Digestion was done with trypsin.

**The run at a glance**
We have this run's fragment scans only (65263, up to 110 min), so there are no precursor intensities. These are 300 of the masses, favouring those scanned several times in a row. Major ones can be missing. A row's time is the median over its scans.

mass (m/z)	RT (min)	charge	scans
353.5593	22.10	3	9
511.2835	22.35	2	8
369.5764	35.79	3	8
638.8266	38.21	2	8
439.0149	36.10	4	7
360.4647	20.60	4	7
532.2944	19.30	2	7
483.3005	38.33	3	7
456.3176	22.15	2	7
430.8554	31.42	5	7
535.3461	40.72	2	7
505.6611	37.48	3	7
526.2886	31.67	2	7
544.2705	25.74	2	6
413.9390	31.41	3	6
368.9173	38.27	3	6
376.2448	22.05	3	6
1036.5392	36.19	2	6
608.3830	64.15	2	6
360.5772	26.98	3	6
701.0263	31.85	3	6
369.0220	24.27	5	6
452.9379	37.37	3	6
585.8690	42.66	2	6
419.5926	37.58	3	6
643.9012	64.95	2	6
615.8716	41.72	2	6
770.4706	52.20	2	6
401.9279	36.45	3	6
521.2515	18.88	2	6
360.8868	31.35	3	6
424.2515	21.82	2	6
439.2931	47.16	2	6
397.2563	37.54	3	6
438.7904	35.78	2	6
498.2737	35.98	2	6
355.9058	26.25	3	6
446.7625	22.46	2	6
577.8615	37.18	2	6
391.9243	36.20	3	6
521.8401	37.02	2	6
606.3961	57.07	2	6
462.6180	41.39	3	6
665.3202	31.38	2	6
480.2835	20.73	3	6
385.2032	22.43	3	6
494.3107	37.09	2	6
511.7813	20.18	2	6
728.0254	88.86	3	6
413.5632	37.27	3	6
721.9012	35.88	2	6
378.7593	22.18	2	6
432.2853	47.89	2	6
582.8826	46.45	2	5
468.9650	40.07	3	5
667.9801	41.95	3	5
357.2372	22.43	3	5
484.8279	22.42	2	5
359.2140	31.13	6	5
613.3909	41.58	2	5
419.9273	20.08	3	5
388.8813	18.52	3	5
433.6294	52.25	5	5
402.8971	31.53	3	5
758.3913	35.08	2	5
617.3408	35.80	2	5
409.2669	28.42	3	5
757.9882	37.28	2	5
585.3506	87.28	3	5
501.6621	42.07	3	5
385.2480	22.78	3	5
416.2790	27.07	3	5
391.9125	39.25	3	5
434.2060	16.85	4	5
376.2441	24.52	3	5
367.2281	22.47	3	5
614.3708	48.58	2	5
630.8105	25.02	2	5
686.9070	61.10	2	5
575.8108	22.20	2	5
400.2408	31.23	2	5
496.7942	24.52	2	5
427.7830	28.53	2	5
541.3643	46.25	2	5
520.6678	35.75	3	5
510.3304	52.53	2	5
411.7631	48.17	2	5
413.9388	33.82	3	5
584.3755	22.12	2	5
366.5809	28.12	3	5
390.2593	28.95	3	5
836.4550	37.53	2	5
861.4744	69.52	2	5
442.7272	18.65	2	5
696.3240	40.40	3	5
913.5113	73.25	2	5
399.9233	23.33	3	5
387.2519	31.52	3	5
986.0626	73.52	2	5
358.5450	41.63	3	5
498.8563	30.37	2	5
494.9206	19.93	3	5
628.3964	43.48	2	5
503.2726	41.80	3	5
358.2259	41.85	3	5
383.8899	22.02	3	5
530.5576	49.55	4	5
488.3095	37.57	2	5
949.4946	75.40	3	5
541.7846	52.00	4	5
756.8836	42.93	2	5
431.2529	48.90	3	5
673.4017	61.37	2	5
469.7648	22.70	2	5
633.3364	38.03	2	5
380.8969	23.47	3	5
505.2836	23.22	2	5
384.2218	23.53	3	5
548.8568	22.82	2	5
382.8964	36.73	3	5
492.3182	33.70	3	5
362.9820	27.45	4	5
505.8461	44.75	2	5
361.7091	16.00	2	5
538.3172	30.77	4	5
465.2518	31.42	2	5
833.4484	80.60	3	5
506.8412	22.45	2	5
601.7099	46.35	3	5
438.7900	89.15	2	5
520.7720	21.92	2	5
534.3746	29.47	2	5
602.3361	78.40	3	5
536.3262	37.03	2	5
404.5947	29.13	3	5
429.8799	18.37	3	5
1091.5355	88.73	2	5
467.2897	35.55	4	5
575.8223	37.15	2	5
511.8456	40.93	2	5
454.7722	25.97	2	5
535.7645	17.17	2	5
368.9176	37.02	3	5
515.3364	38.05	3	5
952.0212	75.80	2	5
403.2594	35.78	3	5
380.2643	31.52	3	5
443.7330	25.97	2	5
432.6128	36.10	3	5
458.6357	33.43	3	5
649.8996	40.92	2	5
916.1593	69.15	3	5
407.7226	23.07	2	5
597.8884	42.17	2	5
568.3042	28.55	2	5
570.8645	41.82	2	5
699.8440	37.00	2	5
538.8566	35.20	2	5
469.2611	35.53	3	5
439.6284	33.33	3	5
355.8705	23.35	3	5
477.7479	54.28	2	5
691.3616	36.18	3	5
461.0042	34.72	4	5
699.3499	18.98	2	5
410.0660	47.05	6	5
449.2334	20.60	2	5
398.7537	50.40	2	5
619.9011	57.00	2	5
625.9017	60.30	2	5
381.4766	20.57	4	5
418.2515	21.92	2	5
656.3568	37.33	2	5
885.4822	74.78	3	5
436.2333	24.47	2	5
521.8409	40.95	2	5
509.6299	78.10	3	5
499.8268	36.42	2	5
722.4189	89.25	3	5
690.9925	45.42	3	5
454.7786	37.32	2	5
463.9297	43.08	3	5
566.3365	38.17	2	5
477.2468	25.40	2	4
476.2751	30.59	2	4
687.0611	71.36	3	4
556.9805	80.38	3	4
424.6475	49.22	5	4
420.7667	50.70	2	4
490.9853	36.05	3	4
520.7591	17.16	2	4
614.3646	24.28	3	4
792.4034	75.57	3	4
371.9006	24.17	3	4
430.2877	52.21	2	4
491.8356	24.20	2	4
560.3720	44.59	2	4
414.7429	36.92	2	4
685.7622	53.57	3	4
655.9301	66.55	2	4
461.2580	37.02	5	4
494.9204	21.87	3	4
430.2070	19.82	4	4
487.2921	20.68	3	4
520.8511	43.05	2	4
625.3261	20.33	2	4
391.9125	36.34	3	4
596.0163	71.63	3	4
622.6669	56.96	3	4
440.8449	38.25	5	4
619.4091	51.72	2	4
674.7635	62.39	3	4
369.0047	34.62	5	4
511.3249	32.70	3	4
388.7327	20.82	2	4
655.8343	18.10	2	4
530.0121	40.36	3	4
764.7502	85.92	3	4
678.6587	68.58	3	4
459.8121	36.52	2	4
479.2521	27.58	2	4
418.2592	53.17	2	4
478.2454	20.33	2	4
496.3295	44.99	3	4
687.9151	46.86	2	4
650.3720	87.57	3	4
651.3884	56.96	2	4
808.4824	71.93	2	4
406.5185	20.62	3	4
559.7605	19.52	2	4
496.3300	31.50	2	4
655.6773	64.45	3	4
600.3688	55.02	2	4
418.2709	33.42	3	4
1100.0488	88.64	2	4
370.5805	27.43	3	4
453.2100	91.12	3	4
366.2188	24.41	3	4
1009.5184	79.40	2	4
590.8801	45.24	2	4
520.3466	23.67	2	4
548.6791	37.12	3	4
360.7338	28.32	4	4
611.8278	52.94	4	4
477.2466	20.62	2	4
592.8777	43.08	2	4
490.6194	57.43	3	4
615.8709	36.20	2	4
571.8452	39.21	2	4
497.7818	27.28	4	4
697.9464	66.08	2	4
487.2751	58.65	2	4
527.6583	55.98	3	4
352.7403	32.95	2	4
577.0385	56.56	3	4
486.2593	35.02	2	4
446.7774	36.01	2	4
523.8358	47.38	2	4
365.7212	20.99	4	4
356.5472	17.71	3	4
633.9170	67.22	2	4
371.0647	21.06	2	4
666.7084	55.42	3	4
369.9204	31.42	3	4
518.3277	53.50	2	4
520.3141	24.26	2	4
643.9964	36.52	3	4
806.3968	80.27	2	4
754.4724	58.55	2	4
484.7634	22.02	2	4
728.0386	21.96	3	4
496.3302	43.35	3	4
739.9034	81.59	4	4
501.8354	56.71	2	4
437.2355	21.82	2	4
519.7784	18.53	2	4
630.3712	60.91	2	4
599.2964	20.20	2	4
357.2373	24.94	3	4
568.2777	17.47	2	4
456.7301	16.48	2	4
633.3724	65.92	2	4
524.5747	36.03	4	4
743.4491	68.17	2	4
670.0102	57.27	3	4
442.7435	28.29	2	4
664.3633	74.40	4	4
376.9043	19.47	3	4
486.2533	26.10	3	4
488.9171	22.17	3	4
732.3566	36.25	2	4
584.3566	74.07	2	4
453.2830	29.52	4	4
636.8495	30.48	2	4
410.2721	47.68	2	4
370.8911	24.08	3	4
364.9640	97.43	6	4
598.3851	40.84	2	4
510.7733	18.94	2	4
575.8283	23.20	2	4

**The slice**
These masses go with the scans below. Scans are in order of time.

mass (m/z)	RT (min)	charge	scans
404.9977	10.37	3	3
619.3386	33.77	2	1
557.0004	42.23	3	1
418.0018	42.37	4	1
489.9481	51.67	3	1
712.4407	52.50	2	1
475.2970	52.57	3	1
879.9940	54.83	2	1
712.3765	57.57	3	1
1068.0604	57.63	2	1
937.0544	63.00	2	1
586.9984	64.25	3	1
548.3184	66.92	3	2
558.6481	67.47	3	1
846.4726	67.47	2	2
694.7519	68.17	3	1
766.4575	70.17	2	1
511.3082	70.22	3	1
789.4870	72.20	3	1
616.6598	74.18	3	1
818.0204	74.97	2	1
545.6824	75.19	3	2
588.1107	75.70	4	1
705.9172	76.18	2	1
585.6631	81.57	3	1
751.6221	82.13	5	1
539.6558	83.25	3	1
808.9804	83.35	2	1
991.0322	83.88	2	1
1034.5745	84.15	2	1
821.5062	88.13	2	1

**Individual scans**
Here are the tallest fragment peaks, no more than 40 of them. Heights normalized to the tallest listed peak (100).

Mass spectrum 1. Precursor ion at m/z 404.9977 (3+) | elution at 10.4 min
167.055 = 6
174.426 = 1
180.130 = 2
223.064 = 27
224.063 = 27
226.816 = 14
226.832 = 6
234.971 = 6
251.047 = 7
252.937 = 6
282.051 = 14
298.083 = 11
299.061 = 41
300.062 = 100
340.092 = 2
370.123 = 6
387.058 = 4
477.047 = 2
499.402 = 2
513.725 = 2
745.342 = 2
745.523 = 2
Assigned peaks: nothing assigned
Candidates: no reliable match

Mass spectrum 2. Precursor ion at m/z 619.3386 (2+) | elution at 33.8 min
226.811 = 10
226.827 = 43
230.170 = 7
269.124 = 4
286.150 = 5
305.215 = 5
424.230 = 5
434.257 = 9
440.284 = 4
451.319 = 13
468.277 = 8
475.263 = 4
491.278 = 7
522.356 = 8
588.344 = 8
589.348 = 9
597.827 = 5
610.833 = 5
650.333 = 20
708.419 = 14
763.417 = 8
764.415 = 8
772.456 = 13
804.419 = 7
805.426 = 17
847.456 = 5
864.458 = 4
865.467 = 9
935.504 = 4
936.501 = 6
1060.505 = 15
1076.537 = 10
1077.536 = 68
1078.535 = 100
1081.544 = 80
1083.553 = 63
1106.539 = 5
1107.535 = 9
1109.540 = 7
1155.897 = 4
Assigned peaks: {"y4": 475.263, "y5": 588.344, "y7": 804.419, "b1": 434.257, "b3": 650.333, "b4": 763.417, "b5": 864.458, "b6": 935.504, "y2-NH3": 286.150, "precursor-NH3(2+)": 610.833, "whole tag": 305.215}
Candidates:
1) (+304.21)-ESEITAQR, strong, 90%

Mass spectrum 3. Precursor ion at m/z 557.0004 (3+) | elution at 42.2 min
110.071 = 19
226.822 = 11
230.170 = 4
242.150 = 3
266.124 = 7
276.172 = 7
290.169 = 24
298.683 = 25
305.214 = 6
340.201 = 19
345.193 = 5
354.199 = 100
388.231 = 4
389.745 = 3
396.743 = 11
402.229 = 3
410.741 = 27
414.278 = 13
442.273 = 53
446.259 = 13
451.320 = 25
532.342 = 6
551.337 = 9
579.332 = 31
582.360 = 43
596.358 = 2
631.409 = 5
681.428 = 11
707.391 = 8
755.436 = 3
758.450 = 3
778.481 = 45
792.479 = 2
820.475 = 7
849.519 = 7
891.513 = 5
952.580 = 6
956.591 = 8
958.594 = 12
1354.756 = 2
Assigned peaks: {"y1": 451.320, "y2": 582.360, "y3": 681.428, "y4": 778.481, "y4(2+)": 389.745, "y5": 849.519, "b1": 442.273, "b2": 579.332, "b2(2+)": 290.169, "b3": 707.391, "b3(2+)": 354.199, "b4": 820.475, "b4(2+)": 410.741, "b5": 891.513, "b5(2+)": 446.259, "b3-H2O(2+)": 345.193, "b4-NH3(2+)": 402.229, "a1": 414.278, "a2": 551.337, "a4": 792.479, "int(QL)": 242.150, "int(HQ)": 266.124, "imm H": 110.071, "whole tag": 305.214}
Candidates:
1) (+304.21)-HHQLAPVMK(+304.21), very strong, 99%

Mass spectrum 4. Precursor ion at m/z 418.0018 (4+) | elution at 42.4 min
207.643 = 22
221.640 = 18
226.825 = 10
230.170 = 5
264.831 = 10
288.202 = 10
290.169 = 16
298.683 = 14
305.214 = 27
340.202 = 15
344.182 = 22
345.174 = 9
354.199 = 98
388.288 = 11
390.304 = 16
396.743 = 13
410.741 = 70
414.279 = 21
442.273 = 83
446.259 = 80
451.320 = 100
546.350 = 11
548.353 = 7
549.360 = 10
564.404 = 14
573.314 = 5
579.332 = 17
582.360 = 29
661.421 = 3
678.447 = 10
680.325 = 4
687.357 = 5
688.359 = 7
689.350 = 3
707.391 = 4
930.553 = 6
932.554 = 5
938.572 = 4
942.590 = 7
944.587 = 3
The same neutral mass as scan 3, in a different charge state and at about the same time. Shared peaks include that scan's b2, b2(2+), b3, b3(2+), b4(2+), b5(2+), y1 and y2.
Assigned peaks: {"y1": 451.320, "y2": 582.360, "b1": 442.273, "b1(2+)": 221.640, "b2": 579.332, "b2(2+)": 290.169, "b3": 707.391, "b3(2+)": 354.199, "b4(2+)": 410.741, "b5(2+)": 446.259, "a1": 414.279, "whole tag": 305.214}
Candidates:
1) (+304.21)-HHQLAPVMK(+304.21), very strong, 99%

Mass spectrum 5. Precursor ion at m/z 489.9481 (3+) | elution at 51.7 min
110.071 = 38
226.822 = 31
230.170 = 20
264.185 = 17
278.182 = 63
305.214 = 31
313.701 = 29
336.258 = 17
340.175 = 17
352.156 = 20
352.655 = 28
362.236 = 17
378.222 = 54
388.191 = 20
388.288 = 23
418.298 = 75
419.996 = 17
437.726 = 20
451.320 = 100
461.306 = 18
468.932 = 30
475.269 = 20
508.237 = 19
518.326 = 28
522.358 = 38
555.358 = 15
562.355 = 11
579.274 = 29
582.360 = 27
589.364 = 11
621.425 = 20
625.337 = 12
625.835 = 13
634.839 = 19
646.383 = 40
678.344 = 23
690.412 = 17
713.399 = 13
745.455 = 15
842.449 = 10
Assigned peaks: {"y1": 451.320, "y2": 582.360, "y3": 713.399, "y4": 842.449, "b1": 418.298, "b2": 555.358, "b2(2+)": 278.182, "b3(2+)": 313.701, "b4(2+)": 378.222, "imm H": 110.071, "whole tag": 305.214}
Candidates:
1) (+304.21)-LHAEMMK(+304.21), very strong, 99%

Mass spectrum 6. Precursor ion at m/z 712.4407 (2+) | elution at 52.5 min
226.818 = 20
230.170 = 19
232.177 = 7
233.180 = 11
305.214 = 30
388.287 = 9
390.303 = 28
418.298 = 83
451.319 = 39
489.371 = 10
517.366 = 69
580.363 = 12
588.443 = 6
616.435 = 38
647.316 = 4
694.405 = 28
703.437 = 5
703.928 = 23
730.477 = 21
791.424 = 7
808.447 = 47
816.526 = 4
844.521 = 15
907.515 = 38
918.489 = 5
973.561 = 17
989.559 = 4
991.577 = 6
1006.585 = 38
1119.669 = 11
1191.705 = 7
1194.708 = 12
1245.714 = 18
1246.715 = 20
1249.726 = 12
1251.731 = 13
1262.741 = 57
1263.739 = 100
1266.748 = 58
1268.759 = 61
Assigned peaks: {"y1": 451.319, "y2": 580.363, "y3": 694.405, "y4": 808.447, "y5": 907.515, "y6": 1006.585, "b1": 418.298, "b2": 517.366, "b3": 616.435, "b4": 730.477, "b5": 844.521, "b6": 973.561, "y4-NH3": 791.424, "y6-NH3": 989.559, "a1": 390.303, "a2": 489.371, "a3": 588.443, "a5": 816.526, "precursor-H2O(2+)": 703.437, "precursor-NH3(2+)": 703.928, "whole tag": 305.214}
Candidates:
1) (+304.21)-LVVNNEK(+304.21), very strong, 99%

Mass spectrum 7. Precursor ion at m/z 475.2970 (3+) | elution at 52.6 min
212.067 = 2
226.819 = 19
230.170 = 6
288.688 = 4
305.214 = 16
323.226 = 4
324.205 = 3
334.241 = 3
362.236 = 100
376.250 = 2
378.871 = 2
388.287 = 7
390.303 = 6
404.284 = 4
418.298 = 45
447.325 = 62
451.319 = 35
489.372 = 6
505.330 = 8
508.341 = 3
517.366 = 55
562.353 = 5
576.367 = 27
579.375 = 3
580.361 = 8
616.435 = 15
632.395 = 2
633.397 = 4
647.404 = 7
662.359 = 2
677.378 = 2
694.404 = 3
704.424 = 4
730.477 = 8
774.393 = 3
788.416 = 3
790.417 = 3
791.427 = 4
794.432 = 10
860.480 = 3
Same neutral mass as scan 6, in a different charge state and at about the same time. Shared peaks include scan 6's b1, b2, b3, b4, y1, y2 and y3.
Assigned peaks: {"y1": 451.319, "y2": 580.361, "y3": 694.404, "b1": 418.298, "b2": 517.366, "b3": 616.435, "b4": 730.477, "y2-H2O": 562.353, "y3-NH3": 677.378, "y4-NH3": 791.427, "a1": 390.303, "a2": 489.372, "whole tag": 305.214}
Candidates:
1) (+304.21)-LVVNNEK(+304.21), very strong, 99%

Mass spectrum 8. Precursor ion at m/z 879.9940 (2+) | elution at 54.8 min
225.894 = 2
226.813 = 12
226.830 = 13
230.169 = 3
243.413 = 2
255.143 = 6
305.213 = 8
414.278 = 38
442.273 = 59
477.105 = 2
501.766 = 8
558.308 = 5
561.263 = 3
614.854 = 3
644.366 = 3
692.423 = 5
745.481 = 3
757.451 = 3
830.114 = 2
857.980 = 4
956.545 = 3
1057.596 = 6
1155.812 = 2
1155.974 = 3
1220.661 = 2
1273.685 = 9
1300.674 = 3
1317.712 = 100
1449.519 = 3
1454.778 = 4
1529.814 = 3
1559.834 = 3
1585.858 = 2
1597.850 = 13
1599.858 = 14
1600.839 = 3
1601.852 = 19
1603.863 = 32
Assigned peaks: {"y6": 644.366, "y7": 757.451, "y9": 956.545, "y10": 1057.596, "y11": 1220.661, "y12": 1317.712, "b1": 442.273, "b6(2+)": 501.766, "b7(2+)": 558.308, "b8(2+)": 614.854, "y2-NH3": 255.143, "y12-NH3": 1300.674, "a1": 414.278, "int(PYTQA)": 561.263, "whole tag": 305.213}
Candidates:
1) (+304.21)-HPYTQALLSATPR, very strong, 99%

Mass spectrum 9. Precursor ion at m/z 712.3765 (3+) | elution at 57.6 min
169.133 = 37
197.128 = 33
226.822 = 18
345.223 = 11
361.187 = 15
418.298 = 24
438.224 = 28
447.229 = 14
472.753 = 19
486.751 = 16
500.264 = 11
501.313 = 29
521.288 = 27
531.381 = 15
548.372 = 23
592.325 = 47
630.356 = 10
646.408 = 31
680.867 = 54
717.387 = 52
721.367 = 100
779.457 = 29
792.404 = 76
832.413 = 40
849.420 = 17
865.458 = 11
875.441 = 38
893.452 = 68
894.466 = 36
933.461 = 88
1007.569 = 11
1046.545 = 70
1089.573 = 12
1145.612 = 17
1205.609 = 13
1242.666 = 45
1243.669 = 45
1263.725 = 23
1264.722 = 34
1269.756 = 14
Assigned peaks: {"y3": 345.223, "y5": 501.313, "y6": 630.356, "y7": 717.387, "y8": 832.413, "y9": 933.461, "y10": 1046.545, "y11": 1145.612, "y12": 1242.666, "b2": 521.288, "b3": 592.325, "b4": 721.367, "b5": 792.404, "b6": 893.452, "b8": 1089.573, "b6-H2O": 875.441, "a6": 865.458, "int(PV-CO)": 169.133, "int(PV)": 197.128, "y12 isotope": 1243.669}
Candidates:
1) (+304.21)-SEAEATPVITDSEGVAVR, very strong, 99%

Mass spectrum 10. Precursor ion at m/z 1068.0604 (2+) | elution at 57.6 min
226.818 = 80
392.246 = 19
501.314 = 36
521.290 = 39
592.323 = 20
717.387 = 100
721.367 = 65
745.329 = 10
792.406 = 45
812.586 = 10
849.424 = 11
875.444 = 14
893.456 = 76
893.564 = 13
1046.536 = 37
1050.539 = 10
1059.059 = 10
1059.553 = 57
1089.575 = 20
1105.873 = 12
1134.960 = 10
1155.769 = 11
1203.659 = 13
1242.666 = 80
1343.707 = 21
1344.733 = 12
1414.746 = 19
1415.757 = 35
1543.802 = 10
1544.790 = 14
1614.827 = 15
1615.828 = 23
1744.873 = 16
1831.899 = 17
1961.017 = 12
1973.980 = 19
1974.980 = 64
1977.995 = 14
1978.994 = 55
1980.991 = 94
The same neutral mass as scan 9, at another charge and at about the same time. Shared peaks include scan 9's b4, b5, b6, b8, y5, y7, y10 and y12.
Assigned peaks: {"y5": 501.314, "y7": 717.387, "y10": 1046.536, "y12": 1242.666, "y13": 1343.707, "y14": 1414.746, "y15": 1543.802, "y16": 1614.827, "b1": 392.246, "b2": 521.290, "b3": 592.323, "b4": 721.367, "b5": 792.406, "b6": 893.456, "b8": 1089.575, "b17": 1961.017, "b6-H2O": 875.444, "precursor-H2O(2+)": 1059.059, "precursor-NH3(2+)": 1059.553, "y16 isotope": 1615.828}
Candidates:
1) (+304.21)-SEAEATPVITDSEGVAVR, very strong, 99%

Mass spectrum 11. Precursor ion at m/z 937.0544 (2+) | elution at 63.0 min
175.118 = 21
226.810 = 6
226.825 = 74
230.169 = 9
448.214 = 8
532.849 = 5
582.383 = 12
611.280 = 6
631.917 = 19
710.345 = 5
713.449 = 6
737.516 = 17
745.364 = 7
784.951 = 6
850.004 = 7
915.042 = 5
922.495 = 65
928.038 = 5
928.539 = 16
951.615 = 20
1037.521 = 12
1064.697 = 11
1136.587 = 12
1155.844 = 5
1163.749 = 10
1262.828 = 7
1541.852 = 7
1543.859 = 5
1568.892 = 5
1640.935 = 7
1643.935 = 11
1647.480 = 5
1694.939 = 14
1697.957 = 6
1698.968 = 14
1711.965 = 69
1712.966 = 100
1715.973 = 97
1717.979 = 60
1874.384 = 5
Assigned peaks: {"y1": 175.118, "y4": 448.214, "y5": 611.280, "y6": 710.345, "y8": 922.495, "y9": 1037.521, "y10": 1136.587, "b1": 737.516, "b3": 951.615, "b4": 1064.697, "b5": 1163.749, "b5(2+)": 582.383, "b6": 1262.828, "b6(2+)": 631.917, "b7(2+)": 713.449, "b10": 1698.968, "b10(2+)": 850.004, "precursor-H2O(2+)": 928.038, "precursor-NH3(2+)": 928.539}
Candidates:
1) (+304.21)-K(+304.21)VDLVVYTGDR, very strong, 99%

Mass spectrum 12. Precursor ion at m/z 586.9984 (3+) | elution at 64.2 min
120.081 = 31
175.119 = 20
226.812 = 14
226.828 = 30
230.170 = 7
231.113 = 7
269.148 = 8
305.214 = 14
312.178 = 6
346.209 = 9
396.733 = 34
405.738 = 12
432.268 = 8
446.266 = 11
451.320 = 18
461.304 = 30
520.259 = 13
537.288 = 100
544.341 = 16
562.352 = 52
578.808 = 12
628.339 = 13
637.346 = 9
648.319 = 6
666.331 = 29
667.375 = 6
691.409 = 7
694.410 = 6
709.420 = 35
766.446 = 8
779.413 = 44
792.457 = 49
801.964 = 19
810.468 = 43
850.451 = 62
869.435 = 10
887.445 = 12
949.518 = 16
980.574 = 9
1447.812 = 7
Assigned peaks: {"y1": 175.119, "y2": 312.178, "y4": 537.288, "y4(2+)": 269.148, "y5": 666.331, "y6": 779.413, "y7": 850.451, "y8": 949.518, "b2": 461.304, "b3": 562.352, "b4": 709.420, "b5": 810.468, "b7": 980.574, "b11": 1447.812, "y4-NH3": 520.259, "y5-H2O": 648.319, "b3-H2O": 544.341, "b4-H2O": 691.409, "b5-H2O": 792.457, "imm F": 120.081, "whole tag": 305.214}
Candidates:
1) (+304.21)-GVTFTVAIEPQHR, very strong, 99%

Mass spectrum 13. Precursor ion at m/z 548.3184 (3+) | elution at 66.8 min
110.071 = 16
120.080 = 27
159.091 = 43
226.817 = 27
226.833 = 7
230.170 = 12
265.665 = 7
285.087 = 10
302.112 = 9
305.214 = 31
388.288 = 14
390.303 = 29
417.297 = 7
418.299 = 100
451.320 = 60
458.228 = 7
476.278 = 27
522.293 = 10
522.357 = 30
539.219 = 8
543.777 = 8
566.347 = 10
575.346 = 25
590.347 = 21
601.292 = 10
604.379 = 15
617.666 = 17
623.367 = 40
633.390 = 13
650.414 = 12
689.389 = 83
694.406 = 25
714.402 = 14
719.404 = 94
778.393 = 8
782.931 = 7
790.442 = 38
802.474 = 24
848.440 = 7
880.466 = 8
Assigned peaks: {"y1": 451.320, "y2": 566.347, "y3": 623.367, "y4": 694.406, "b2": 476.278, "b3": 575.346, "b4": 689.389, "b5": 802.474, "imm F": 120.080, "whole tag": 305.214}
Candidates:
1) (+304.21)-NGVNLFAGDK(+304.21), very strong, 99%

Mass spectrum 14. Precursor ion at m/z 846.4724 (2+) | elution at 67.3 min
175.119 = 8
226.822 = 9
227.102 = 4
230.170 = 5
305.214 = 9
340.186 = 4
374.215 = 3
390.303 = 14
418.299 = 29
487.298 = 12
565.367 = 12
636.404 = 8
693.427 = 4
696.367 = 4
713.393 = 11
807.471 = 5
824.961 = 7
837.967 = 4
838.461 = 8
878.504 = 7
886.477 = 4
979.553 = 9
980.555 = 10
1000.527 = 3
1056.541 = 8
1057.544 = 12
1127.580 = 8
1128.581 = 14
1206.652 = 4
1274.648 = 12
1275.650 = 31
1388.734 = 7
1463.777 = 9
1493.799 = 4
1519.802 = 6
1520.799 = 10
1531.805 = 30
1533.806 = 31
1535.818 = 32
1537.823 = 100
Assigned peaks: {"y1": 175.119, "y3": 374.215, "y4": 487.298, "y6": 713.393, "y10": 1056.541, "y11": 1127.580, "y12": 1274.648, "b1": 418.299, "b2": 565.367, "b3": 636.404, "b4": 693.427, "b5": 807.471, "b6": 878.504, "b7": 979.553, "y6-NH3": 696.367, "a1": 390.303, "precursor-NH3(2+)": 837.967, "int(PEL)": 340.186, "whole tag": 305.214, "b7 isotope": 980.555}
Candidates:
1) (+304.21)-LFAGNATPELAQR, very strong, 99%

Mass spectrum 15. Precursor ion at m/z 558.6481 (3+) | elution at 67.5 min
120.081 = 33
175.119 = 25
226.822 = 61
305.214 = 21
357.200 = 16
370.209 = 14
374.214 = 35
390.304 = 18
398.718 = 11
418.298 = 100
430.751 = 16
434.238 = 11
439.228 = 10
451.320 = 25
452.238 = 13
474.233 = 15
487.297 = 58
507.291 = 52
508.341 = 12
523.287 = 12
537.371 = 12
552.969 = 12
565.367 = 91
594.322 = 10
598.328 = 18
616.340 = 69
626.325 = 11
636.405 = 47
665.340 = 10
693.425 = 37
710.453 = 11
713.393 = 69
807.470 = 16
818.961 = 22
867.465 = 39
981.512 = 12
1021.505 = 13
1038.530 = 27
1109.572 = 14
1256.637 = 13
Against scan 14, this peptide measures about 18.01 Da lighter. Shared peaks include scan 14's b2, b3, b4, b5, y1, y3, y4 and y6. Moved by the same mass: that scan's y10 to 1038.530, y11 to 1109.572, y12 to 1256.637.
Assigned peaks: {"y1": 175.119, "y3": 374.214, "y4": 487.297, "y5": 616.340, "y6": 713.393, "y6(2+)": 357.200, "y7(2+)": 398.718, "y8": 867.465, "y8(2+)": 434.238, "y9": 981.512, "y10": 1038.530, "y11": 1109.572, "y12": 1256.637, "b1": 418.298, "b2": 565.367, "b3": 636.405, "b4": 693.425, "b5": 807.470, "y5-H2O": 598.328, "y10-NH3": 1021.505, "a1": 390.304, "a2": 537.371, "precursor-NH3(3+)": 552.969, "imm F": 120.081, "whole tag": 305.214}
Candidates:
1) (+304.21)-LFAGNAT(-18.01)PELAQR, strong, 85%
2) other, very weak, 15%

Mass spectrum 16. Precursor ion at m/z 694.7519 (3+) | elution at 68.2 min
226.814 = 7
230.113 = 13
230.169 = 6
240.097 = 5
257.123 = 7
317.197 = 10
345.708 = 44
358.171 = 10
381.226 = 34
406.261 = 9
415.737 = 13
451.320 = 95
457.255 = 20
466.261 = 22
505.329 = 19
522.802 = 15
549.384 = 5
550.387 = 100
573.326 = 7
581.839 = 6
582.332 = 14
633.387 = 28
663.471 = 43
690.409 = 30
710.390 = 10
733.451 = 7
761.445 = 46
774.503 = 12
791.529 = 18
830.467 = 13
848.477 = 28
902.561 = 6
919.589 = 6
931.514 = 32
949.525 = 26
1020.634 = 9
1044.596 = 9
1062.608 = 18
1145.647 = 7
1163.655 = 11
Assigned peaks: {"y1": 451.320, "y2": 550.387, "y3": 663.471, "y4": 791.529, "y5": 919.589, "y6": 1020.634, "b1": 406.261, "b2": 505.329, "b3": 633.387, "b4": 690.409, "b5": 761.445, "b6": 848.477, "b7": 949.525, "b8": 1062.608, "b9": 1163.655, "y4-NH3": 774.503, "y5-NH3": 902.561, "b6-H2O": 830.467, "b7-H2O": 931.514, "b8-H2O": 1044.596, "b9-H2O": 1145.647, "a5": 733.451, "int(TQ)": 230.113, "int(QQ)": 257.123, "int(TQQ)": 358.171}
Candidates:
1) (+304.21)-TVQGASTLTQQLVK(+304.21), very strong, 99%

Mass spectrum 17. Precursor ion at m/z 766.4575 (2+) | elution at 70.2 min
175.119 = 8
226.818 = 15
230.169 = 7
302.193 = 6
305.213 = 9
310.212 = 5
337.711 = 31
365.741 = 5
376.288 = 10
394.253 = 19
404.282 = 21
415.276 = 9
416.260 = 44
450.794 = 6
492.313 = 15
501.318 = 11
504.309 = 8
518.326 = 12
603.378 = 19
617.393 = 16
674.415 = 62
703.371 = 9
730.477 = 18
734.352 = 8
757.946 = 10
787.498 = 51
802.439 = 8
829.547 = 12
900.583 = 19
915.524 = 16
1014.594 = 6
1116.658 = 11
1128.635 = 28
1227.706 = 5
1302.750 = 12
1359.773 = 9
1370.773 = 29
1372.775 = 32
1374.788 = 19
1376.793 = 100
Assigned peaks: {"y1": 175.119, "y4": 416.260, "y7": 703.371, "y8": 802.439, "y9": 915.524, "y10": 1014.594, "y11": 1128.635, "b1": 404.282, "b2": 518.326, "b3": 617.393, "b4": 730.477, "b5": 829.547, "b6": 900.583, "b8": 1116.658, "a1": 376.288, "precursor-NH3(2+)": 757.946, "whole tag": 305.213}
Candidates:
1) (+304.21)-VNVLVATDVAAR, very strong, 99%

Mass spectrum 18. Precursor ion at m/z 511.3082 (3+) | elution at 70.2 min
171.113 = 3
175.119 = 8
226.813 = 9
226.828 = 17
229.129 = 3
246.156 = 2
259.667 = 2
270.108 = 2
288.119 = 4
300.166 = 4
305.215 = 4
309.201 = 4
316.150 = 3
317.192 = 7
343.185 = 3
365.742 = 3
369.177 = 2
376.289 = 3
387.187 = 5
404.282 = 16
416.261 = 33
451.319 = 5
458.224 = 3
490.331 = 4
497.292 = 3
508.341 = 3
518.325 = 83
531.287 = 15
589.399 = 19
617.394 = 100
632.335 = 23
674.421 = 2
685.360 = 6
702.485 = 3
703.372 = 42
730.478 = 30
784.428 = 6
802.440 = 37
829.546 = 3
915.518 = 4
The same neutral mass as scan 17, in a different charge state and at about the same time. Recurring here: scan 17's b3, b4, b5, y1, y4, y7, y8 and y9.
Assigned peaks: {"y1": 175.119, "y2": 246.156, "y3": 317.192, "y4": 416.261, "y5": 531.287, "y6": 632.335, "y7": 703.372, "y8": 802.440, "y9": 915.518, "b1": 404.282, "b2": 518.325, "b3": 617.394, "b4": 730.478, "b5": 829.546, "y2-NH3": 229.129, "y3-NH3": 300.166, "y7-H2O": 685.360, "y7-H2O(2+)": 343.185, "y8-H2O": 784.428, "a1": 376.289, "a2": 490.331, "a3": 589.399, "a4": 702.485, "int(VA)": 171.113, "int(ATD-H2O)": 270.108, "int(ATD)": 288.119, "int(TDV)": 316.150, "int(VATD)": 387.187, "whole tag": 305.215}
Candidates:
1) (+304.21)-VNVLVATDVAAR, very strong, 99%

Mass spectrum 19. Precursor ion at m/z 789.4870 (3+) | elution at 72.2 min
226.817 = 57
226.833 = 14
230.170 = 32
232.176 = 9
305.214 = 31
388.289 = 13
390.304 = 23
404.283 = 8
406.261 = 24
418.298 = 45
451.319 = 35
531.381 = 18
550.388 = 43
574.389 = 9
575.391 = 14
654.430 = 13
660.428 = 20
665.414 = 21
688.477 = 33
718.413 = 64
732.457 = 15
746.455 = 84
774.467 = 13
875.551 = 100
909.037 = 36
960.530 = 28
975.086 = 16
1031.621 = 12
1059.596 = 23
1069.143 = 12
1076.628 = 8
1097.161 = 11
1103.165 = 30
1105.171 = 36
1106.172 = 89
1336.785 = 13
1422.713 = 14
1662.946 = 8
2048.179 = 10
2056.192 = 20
Assigned peaks: {"y1": 451.319, "y2": 550.388, "y3": 665.414, "y5": 875.551, "y6(2+)": 654.430, "y12(2+)": 975.086, "b1": 418.298, "b2": 531.381, "b3": 660.428, "b4": 774.467, "b6": 960.530, "b7": 1059.596, "b8(2+)": 746.455, "b11(2+)": 909.037, "a1": 390.304, "whole tag": 305.214}
Candidates:
1) (+304.21)-ILENGEVK(+304.21)PLDVK(+304.21), very strong, 99%

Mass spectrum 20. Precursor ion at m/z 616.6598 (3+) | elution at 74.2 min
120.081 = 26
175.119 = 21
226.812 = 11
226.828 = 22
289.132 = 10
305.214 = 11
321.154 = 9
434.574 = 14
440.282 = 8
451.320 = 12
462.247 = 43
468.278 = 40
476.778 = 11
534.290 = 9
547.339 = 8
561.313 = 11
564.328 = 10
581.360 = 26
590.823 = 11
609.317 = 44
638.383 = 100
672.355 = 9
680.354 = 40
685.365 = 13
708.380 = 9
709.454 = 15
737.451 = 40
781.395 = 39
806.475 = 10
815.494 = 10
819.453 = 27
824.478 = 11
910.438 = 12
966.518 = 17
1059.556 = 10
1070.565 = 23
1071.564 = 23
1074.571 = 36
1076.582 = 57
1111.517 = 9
Assigned peaks: {"y1": 175.119, "y4": 462.247, "y5": 609.317, "y6": 680.354, "y7": 781.395, "y8": 910.438, "y10": 1111.517, "b1": 468.278, "b2": 581.360, "b3": 638.383, "b4": 737.451, "b5": 824.478, "y2-NH3": 289.132, "b5-H2O": 806.475, "a1": 440.282, "a4": 709.454, "imm F": 120.081, "whole tag": 305.214}
Candidates:
1) (+304.21)-YIGVSNETAFGVMR, very strong, 99%

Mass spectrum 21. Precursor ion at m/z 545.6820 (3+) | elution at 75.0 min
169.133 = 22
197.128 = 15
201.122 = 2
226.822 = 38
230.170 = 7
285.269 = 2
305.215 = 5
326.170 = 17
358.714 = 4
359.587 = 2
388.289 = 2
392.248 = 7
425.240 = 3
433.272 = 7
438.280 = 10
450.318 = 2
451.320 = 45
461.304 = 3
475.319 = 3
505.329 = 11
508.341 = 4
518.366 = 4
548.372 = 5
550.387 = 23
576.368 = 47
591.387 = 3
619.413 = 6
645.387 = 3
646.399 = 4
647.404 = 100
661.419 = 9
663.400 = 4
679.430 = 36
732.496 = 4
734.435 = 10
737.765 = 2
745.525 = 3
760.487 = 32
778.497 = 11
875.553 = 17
Assigned peaks: {"y1": 451.320, "y2": 550.387, "y3": 679.430, "y4": 778.497, "y5": 875.553, "y5(2+)": 438.280, "b1": 392.248, "b2": 505.329, "b3": 576.368, "b4": 647.404, "b5": 760.487, "y3-H2O": 661.419, "a3": 548.372, "a4": 619.413, "a5": 732.496, "int(PV-CO)": 169.133, "int(PV)": 197.128, "int(PVE)": 326.170, "int(PVEV)": 425.240, "whole tag": 305.215}
Candidates:
1) (+304.21)-SLAAIPVEVK(+304.21), very strong, 99%

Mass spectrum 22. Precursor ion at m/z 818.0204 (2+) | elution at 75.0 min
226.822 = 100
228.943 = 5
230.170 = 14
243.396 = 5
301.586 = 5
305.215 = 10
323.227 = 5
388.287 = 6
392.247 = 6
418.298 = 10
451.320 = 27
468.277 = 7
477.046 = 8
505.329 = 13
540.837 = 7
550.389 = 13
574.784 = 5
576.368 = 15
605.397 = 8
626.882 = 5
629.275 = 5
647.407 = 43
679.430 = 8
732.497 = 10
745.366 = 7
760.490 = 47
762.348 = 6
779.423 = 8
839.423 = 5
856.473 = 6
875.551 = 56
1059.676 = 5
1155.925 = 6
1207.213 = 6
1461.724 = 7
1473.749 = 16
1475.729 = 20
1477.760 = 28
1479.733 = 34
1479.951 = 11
The same neutral mass as scan 21, at another charge and at about the same time. The peaks in common include that scan's b2, b3, b4, b5, y1, y2, y3 and y5.
Assigned peaks: {"y1": 451.320, "y2": 550.389, "y3": 679.430, "y5": 875.551, "y7": 1059.676, "b1": 392.247, "b2": 505.329, "b3": 576.368, "b4": 647.407, "b5": 760.490, "a5": 732.497, "whole tag": 305.215}
Candidates:
1) (+304.21)-SLAAIPVEVK(+304.21), very strong, 99%

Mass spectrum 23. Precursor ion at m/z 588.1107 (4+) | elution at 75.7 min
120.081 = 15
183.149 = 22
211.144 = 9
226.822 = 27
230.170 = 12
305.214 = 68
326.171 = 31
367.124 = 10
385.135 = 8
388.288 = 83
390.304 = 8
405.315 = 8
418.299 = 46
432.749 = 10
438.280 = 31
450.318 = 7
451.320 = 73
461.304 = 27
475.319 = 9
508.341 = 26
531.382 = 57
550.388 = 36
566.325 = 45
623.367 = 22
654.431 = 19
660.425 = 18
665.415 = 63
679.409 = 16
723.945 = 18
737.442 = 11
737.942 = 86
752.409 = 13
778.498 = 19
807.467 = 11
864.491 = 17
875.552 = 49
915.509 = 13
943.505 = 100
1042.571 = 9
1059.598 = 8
Relative to scan 19, this peptide measures about 17.03 Da lighter. Shared peaks include that scan's b1, b2, b3, y1, y2, y3, y5 and y6(2+). Moved by the same mass, divided by the ion's charge: that scan's b6 to 943.505, b7 to 1042.571, b8(2+) to 737.942.
Assigned peaks: {"y1": 451.320, "y2": 550.388, "y3": 665.415, "y4": 778.498, "y5": 875.552, "y5(2+)": 438.280, "y6(2+)": 654.431, "b1": 418.299, "b2": 531.382, "b3": 660.425, "b6": 943.505, "b7": 1042.571, "b8(2+)": 737.942, "a1": 390.304, "a6": 915.509, "int(PL-CO)": 183.149, "int(PL)": 211.144, "int(PLD)": 326.171, "whole tag": 305.214}
Candidates:
1) (+304.21)-ILEN(-17.03)GEVK(+304.21)PLDVK(+304.21), moderate, 70%
2) other, very weak, 30%

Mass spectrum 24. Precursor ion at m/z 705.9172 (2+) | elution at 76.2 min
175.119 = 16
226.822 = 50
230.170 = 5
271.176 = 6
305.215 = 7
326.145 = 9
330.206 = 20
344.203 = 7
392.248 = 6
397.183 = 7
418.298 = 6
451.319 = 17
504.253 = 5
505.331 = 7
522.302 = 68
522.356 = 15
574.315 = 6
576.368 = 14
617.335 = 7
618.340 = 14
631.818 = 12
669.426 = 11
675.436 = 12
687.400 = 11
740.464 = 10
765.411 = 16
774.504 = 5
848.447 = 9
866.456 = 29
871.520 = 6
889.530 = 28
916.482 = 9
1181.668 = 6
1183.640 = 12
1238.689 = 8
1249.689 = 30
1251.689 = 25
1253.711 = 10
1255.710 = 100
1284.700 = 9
Assigned peaks: {"y1": 175.119, "y4": 522.302, "b1": 392.248, "b2": 505.331, "b3": 576.368, "b4": 675.436, "b5": 774.504, "b6": 889.530, "y2-NH3": 271.176, "b6-H2O": 871.520, "whole tag": 305.215}
Candidates:
1) (+304.21)-SLAVVDYALR, very strong, 99%

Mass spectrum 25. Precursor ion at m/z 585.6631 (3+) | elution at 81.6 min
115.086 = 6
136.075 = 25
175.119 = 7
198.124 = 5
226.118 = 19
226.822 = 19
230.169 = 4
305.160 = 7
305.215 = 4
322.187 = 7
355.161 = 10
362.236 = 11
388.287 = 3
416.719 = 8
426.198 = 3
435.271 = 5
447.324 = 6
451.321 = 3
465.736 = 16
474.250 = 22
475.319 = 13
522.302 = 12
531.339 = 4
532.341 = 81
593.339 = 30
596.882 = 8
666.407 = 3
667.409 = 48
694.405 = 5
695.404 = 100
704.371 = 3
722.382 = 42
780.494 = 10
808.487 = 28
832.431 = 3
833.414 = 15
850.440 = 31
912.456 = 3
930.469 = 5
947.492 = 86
Assigned peaks: {"y1": 175.119, "y2": 322.187, "y3": 435.271, "y4": 522.302, "y5": 593.339, "y6": 722.382, "y7": 850.440, "y8": 947.492, "y8(2+)": 474.250, "b1": 362.236, "b2": 475.319, "b3": 532.341, "b4": 695.404, "b5": 808.487, "y2-NH3": 305.160, "y6-H2O": 704.371, "y7-H2O": 832.431, "y7-NH3": 833.414, "y7-H2O(2+)": 416.719, "y8-NH3": 930.469, "y8-NH3(2+)": 465.736, "a2": 447.324, "a4": 667.409, "a5": 780.494, "int(PQ-CO)": 198.124, "int(PQ)": 226.118, "int(PQE)": 355.161, "int(PQEA)": 426.198, "imm Y": 136.075, "whole tag": 305.215}
Candidates:
1) (+304.21)-GIGYLPQEASIFR, very strong, 99%

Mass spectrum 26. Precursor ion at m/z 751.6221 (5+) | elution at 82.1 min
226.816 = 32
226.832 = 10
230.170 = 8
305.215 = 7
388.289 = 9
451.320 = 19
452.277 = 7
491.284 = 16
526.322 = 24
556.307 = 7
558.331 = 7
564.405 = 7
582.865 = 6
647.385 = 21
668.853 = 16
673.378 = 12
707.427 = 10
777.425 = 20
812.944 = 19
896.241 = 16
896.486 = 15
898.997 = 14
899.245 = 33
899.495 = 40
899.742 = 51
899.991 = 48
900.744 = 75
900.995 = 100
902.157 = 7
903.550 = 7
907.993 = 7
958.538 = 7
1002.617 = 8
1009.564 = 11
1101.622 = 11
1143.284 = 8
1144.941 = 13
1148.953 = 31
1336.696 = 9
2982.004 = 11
Assigned peaks: {"y5(2+)": 491.284, "y8": 1336.696, "y8(2+)": 668.853, "y10(2+)": 958.538, "b4(2+)": 526.322, "b5(2+)": 582.865, "b6(2+)": 647.385, "b8(2+)": 777.425, "b9(2+)": 812.944, "whole tag": 305.215}
Candidates:
1) (+304.21)-AK(+304.21)QDLEMEALTFK(+304.21)PEEWGMK(+304.21)R, strong, 90%

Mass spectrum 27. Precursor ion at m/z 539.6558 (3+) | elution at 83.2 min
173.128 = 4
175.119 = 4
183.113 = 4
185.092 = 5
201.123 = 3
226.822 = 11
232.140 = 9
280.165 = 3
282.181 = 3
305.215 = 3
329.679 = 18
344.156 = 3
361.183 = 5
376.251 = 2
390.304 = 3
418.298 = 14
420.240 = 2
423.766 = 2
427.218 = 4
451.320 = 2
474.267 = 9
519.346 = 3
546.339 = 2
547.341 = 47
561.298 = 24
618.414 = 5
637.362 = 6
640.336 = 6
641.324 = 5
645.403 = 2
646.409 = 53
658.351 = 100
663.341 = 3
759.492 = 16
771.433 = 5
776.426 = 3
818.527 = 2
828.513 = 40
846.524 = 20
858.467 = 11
Assigned peaks: {"y1": 175.119, "y2": 232.140, "y3": 361.183, "y4": 474.267, "y5": 561.298, "y6": 658.351, "y6(2+)": 329.679, "y7": 771.433, "y8": 858.467, "b1": 418.298, "b2": 547.341, "b3": 646.409, "b4": 759.492, "b5": 846.524, "y3-NH3": 344.156, "y6-H2O": 640.336, "y6-NH3": 641.324, "b5-H2O": 828.513, "a1": 390.304, "a2": 519.346, "a3": 618.414, "a5": 818.527, "int(LS-CO)": 173.128, "int(LS-H2O)": 183.113, "int(PS)": 185.092, "int(LS)": 201.123, "int(PSIE)": 427.218, "whole tag": 305.215}
Candidates:
1) (+304.21)-IEVLSIPSIEGR, very strong, 99%

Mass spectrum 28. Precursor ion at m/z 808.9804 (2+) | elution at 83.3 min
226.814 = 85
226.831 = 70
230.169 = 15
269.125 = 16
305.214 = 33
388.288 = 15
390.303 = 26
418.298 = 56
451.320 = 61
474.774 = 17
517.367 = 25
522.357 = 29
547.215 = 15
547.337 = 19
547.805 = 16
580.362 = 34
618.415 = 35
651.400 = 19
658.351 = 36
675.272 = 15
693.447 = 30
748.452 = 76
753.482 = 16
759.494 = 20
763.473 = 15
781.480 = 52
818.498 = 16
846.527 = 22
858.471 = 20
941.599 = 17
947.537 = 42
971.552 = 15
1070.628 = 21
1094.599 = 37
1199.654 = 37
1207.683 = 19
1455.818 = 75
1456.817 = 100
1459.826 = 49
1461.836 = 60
The same neutral mass as scan 27, at another charge and at about the same time. Shared peaks include scan 27's b1, b2, b4, b5, y6 and y8.
Assigned peaks: {"y6": 658.351, "y8": 858.471, "y9": 971.552, "y10": 1070.628, "y11": 1199.654, "b1": 418.298, "b2": 547.337, "b4": 759.494, "b5": 846.527, "b6-H2O": 941.599, "a1": 390.303, "a3": 618.415, "whole tag": 305.214}
Candidates:
1) (+304.21)-IEVLSIPSIEGR, very strong, 99%
Likely also present: (+304.21)-LGLTEEFILAM(+15.99)HPEAK(+304.21) (3+), giving y1 451.320, y2 522.357, y3 651.400, y4 748.452, b5 818.498, b6 947.537, b7 1094.599, b8 1207.683

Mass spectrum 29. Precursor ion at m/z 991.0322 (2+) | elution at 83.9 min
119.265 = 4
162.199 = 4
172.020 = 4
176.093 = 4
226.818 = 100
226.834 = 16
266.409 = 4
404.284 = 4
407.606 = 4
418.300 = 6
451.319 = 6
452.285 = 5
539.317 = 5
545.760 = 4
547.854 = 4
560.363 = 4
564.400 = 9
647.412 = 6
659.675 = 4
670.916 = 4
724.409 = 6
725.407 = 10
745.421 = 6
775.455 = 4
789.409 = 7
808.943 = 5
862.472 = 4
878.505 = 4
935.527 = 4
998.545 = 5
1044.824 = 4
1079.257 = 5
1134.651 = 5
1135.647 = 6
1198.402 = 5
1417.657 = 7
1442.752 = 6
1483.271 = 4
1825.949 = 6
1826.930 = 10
Assigned peaks: {"y1": 451.319, "y2": 564.400, "y6": 998.545, "y10": 1442.752, "b1": 452.285, "b2": 539.317, "b10": 1417.657}
Candidates:
1) (+304.21)-FSPAEFSTMDLK(+304.21), strong, 90%

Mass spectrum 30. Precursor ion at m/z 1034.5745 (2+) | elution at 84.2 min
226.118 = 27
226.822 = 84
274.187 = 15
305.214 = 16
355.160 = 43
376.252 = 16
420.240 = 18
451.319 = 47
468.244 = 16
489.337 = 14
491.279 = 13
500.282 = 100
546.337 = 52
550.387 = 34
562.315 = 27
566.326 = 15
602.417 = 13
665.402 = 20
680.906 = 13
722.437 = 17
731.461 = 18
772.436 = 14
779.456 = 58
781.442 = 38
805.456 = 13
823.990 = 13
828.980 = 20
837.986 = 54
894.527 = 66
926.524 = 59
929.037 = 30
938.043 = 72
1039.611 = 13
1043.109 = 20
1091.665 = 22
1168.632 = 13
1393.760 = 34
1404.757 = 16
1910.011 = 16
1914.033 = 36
Assigned peaks: {"y2": 274.187, "y4": 500.282, "b1": 376.252, "b2": 489.337, "b3": 602.417, "b4": 731.461, "whole tag": 305.214}
Candidates:
1) (+304.21)-ALLEGLSPLPSADPEVR, weak, 50%
2) other, weak, 50%

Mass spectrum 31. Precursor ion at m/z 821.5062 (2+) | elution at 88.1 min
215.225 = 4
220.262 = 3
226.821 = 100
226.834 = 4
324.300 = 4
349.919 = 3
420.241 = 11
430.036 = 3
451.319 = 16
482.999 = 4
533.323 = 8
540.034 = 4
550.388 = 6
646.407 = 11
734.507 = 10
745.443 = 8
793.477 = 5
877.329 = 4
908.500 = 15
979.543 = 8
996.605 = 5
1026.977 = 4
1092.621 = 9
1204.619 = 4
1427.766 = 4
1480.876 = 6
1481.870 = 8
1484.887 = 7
Assigned peaks: {"y1": 451.319, "y2": 550.388, "y4": 734.507, "y6": 996.605, "b1": 420.241, "b2": 533.323, "b3": 646.407, "b4": 793.477, "b5": 908.500, "b6": 979.543, "b7": 1092.621}
Candidates:
1) (+304.21)-DLLFDAIVK(+304.21), very strong, 99%

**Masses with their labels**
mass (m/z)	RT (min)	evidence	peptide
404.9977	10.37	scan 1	unassigned
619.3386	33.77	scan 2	(+304.21)-ESEITAQR
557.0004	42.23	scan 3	(+304.21)-HHQLAPVMK(+304.21)
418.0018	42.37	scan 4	(+304.21)-HHQLAPVMK(+304.21)
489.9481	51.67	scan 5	(+304.21)-LHAEMMK(+304.21)
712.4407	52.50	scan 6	(+304.21)-LVVNNEK(+304.21)
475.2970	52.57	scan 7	(+304.21)-LVVNNEK(+304.21)
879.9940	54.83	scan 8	(+304.21)-HPYTQALLSATPR
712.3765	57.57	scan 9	(+304.21)-SEAEATPVITDSEGVAVR
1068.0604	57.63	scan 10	(+304.21)-SEAEATPVITDSEGVAVR
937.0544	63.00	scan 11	(+304.21)-K(+304.21)VDLVVYTGDR
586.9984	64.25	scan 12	(+304.21)-GVTFTVAIEPQHR
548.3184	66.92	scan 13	(+304.21)-NGVNLFAGDK(+304.21)
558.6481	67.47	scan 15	(+304.21)-LFAGNAT(-18.01)PELAQR
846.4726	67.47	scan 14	(+304.21)-LFAGNATPELAQR
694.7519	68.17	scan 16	(+304.21)-TVQGASTLTQQLVK(+304.21)
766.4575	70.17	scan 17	(+304.21)-VNVLVATDVAAR
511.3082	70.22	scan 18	(+304.21)-VNVLVATDVAAR
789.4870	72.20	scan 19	(+304.21)-ILENGEVK(+304.21)PLDVK(+304.21)
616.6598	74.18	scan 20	(+304.21)-YIGVSNETAFGVMR
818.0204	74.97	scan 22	(+304.21)-SLAAIPVEVK(+304.21)
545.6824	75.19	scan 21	(+304.21)-SLAAIPVEVK(+304.21)
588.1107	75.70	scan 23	(+304.21)-ILEN(-17.03)GEVK(+304.21)PLDVK(+304.21) (uncertain)
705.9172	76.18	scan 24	(+304.21)-SLAVVDYALR
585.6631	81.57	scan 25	(+304.21)-GIGYLPQEASIFR
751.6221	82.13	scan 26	(+304.21)-AK(+304.21)QDLEMEALTFK(+304.21)PEEWGMK(+304.21)R
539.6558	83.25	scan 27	(+304.21)-IEVLSIPSIEGR
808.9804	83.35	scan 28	(+304.21)-IEVLSIPSIEGR
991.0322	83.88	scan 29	(+304.21)-FSPAEFSTMDLK(+304.21)
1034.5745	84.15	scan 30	(+304.21)-ALLEGLSPLPSADPEVR (uncertain)
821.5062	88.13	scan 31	(+304.21)-DLLFDAIVK(+304.21)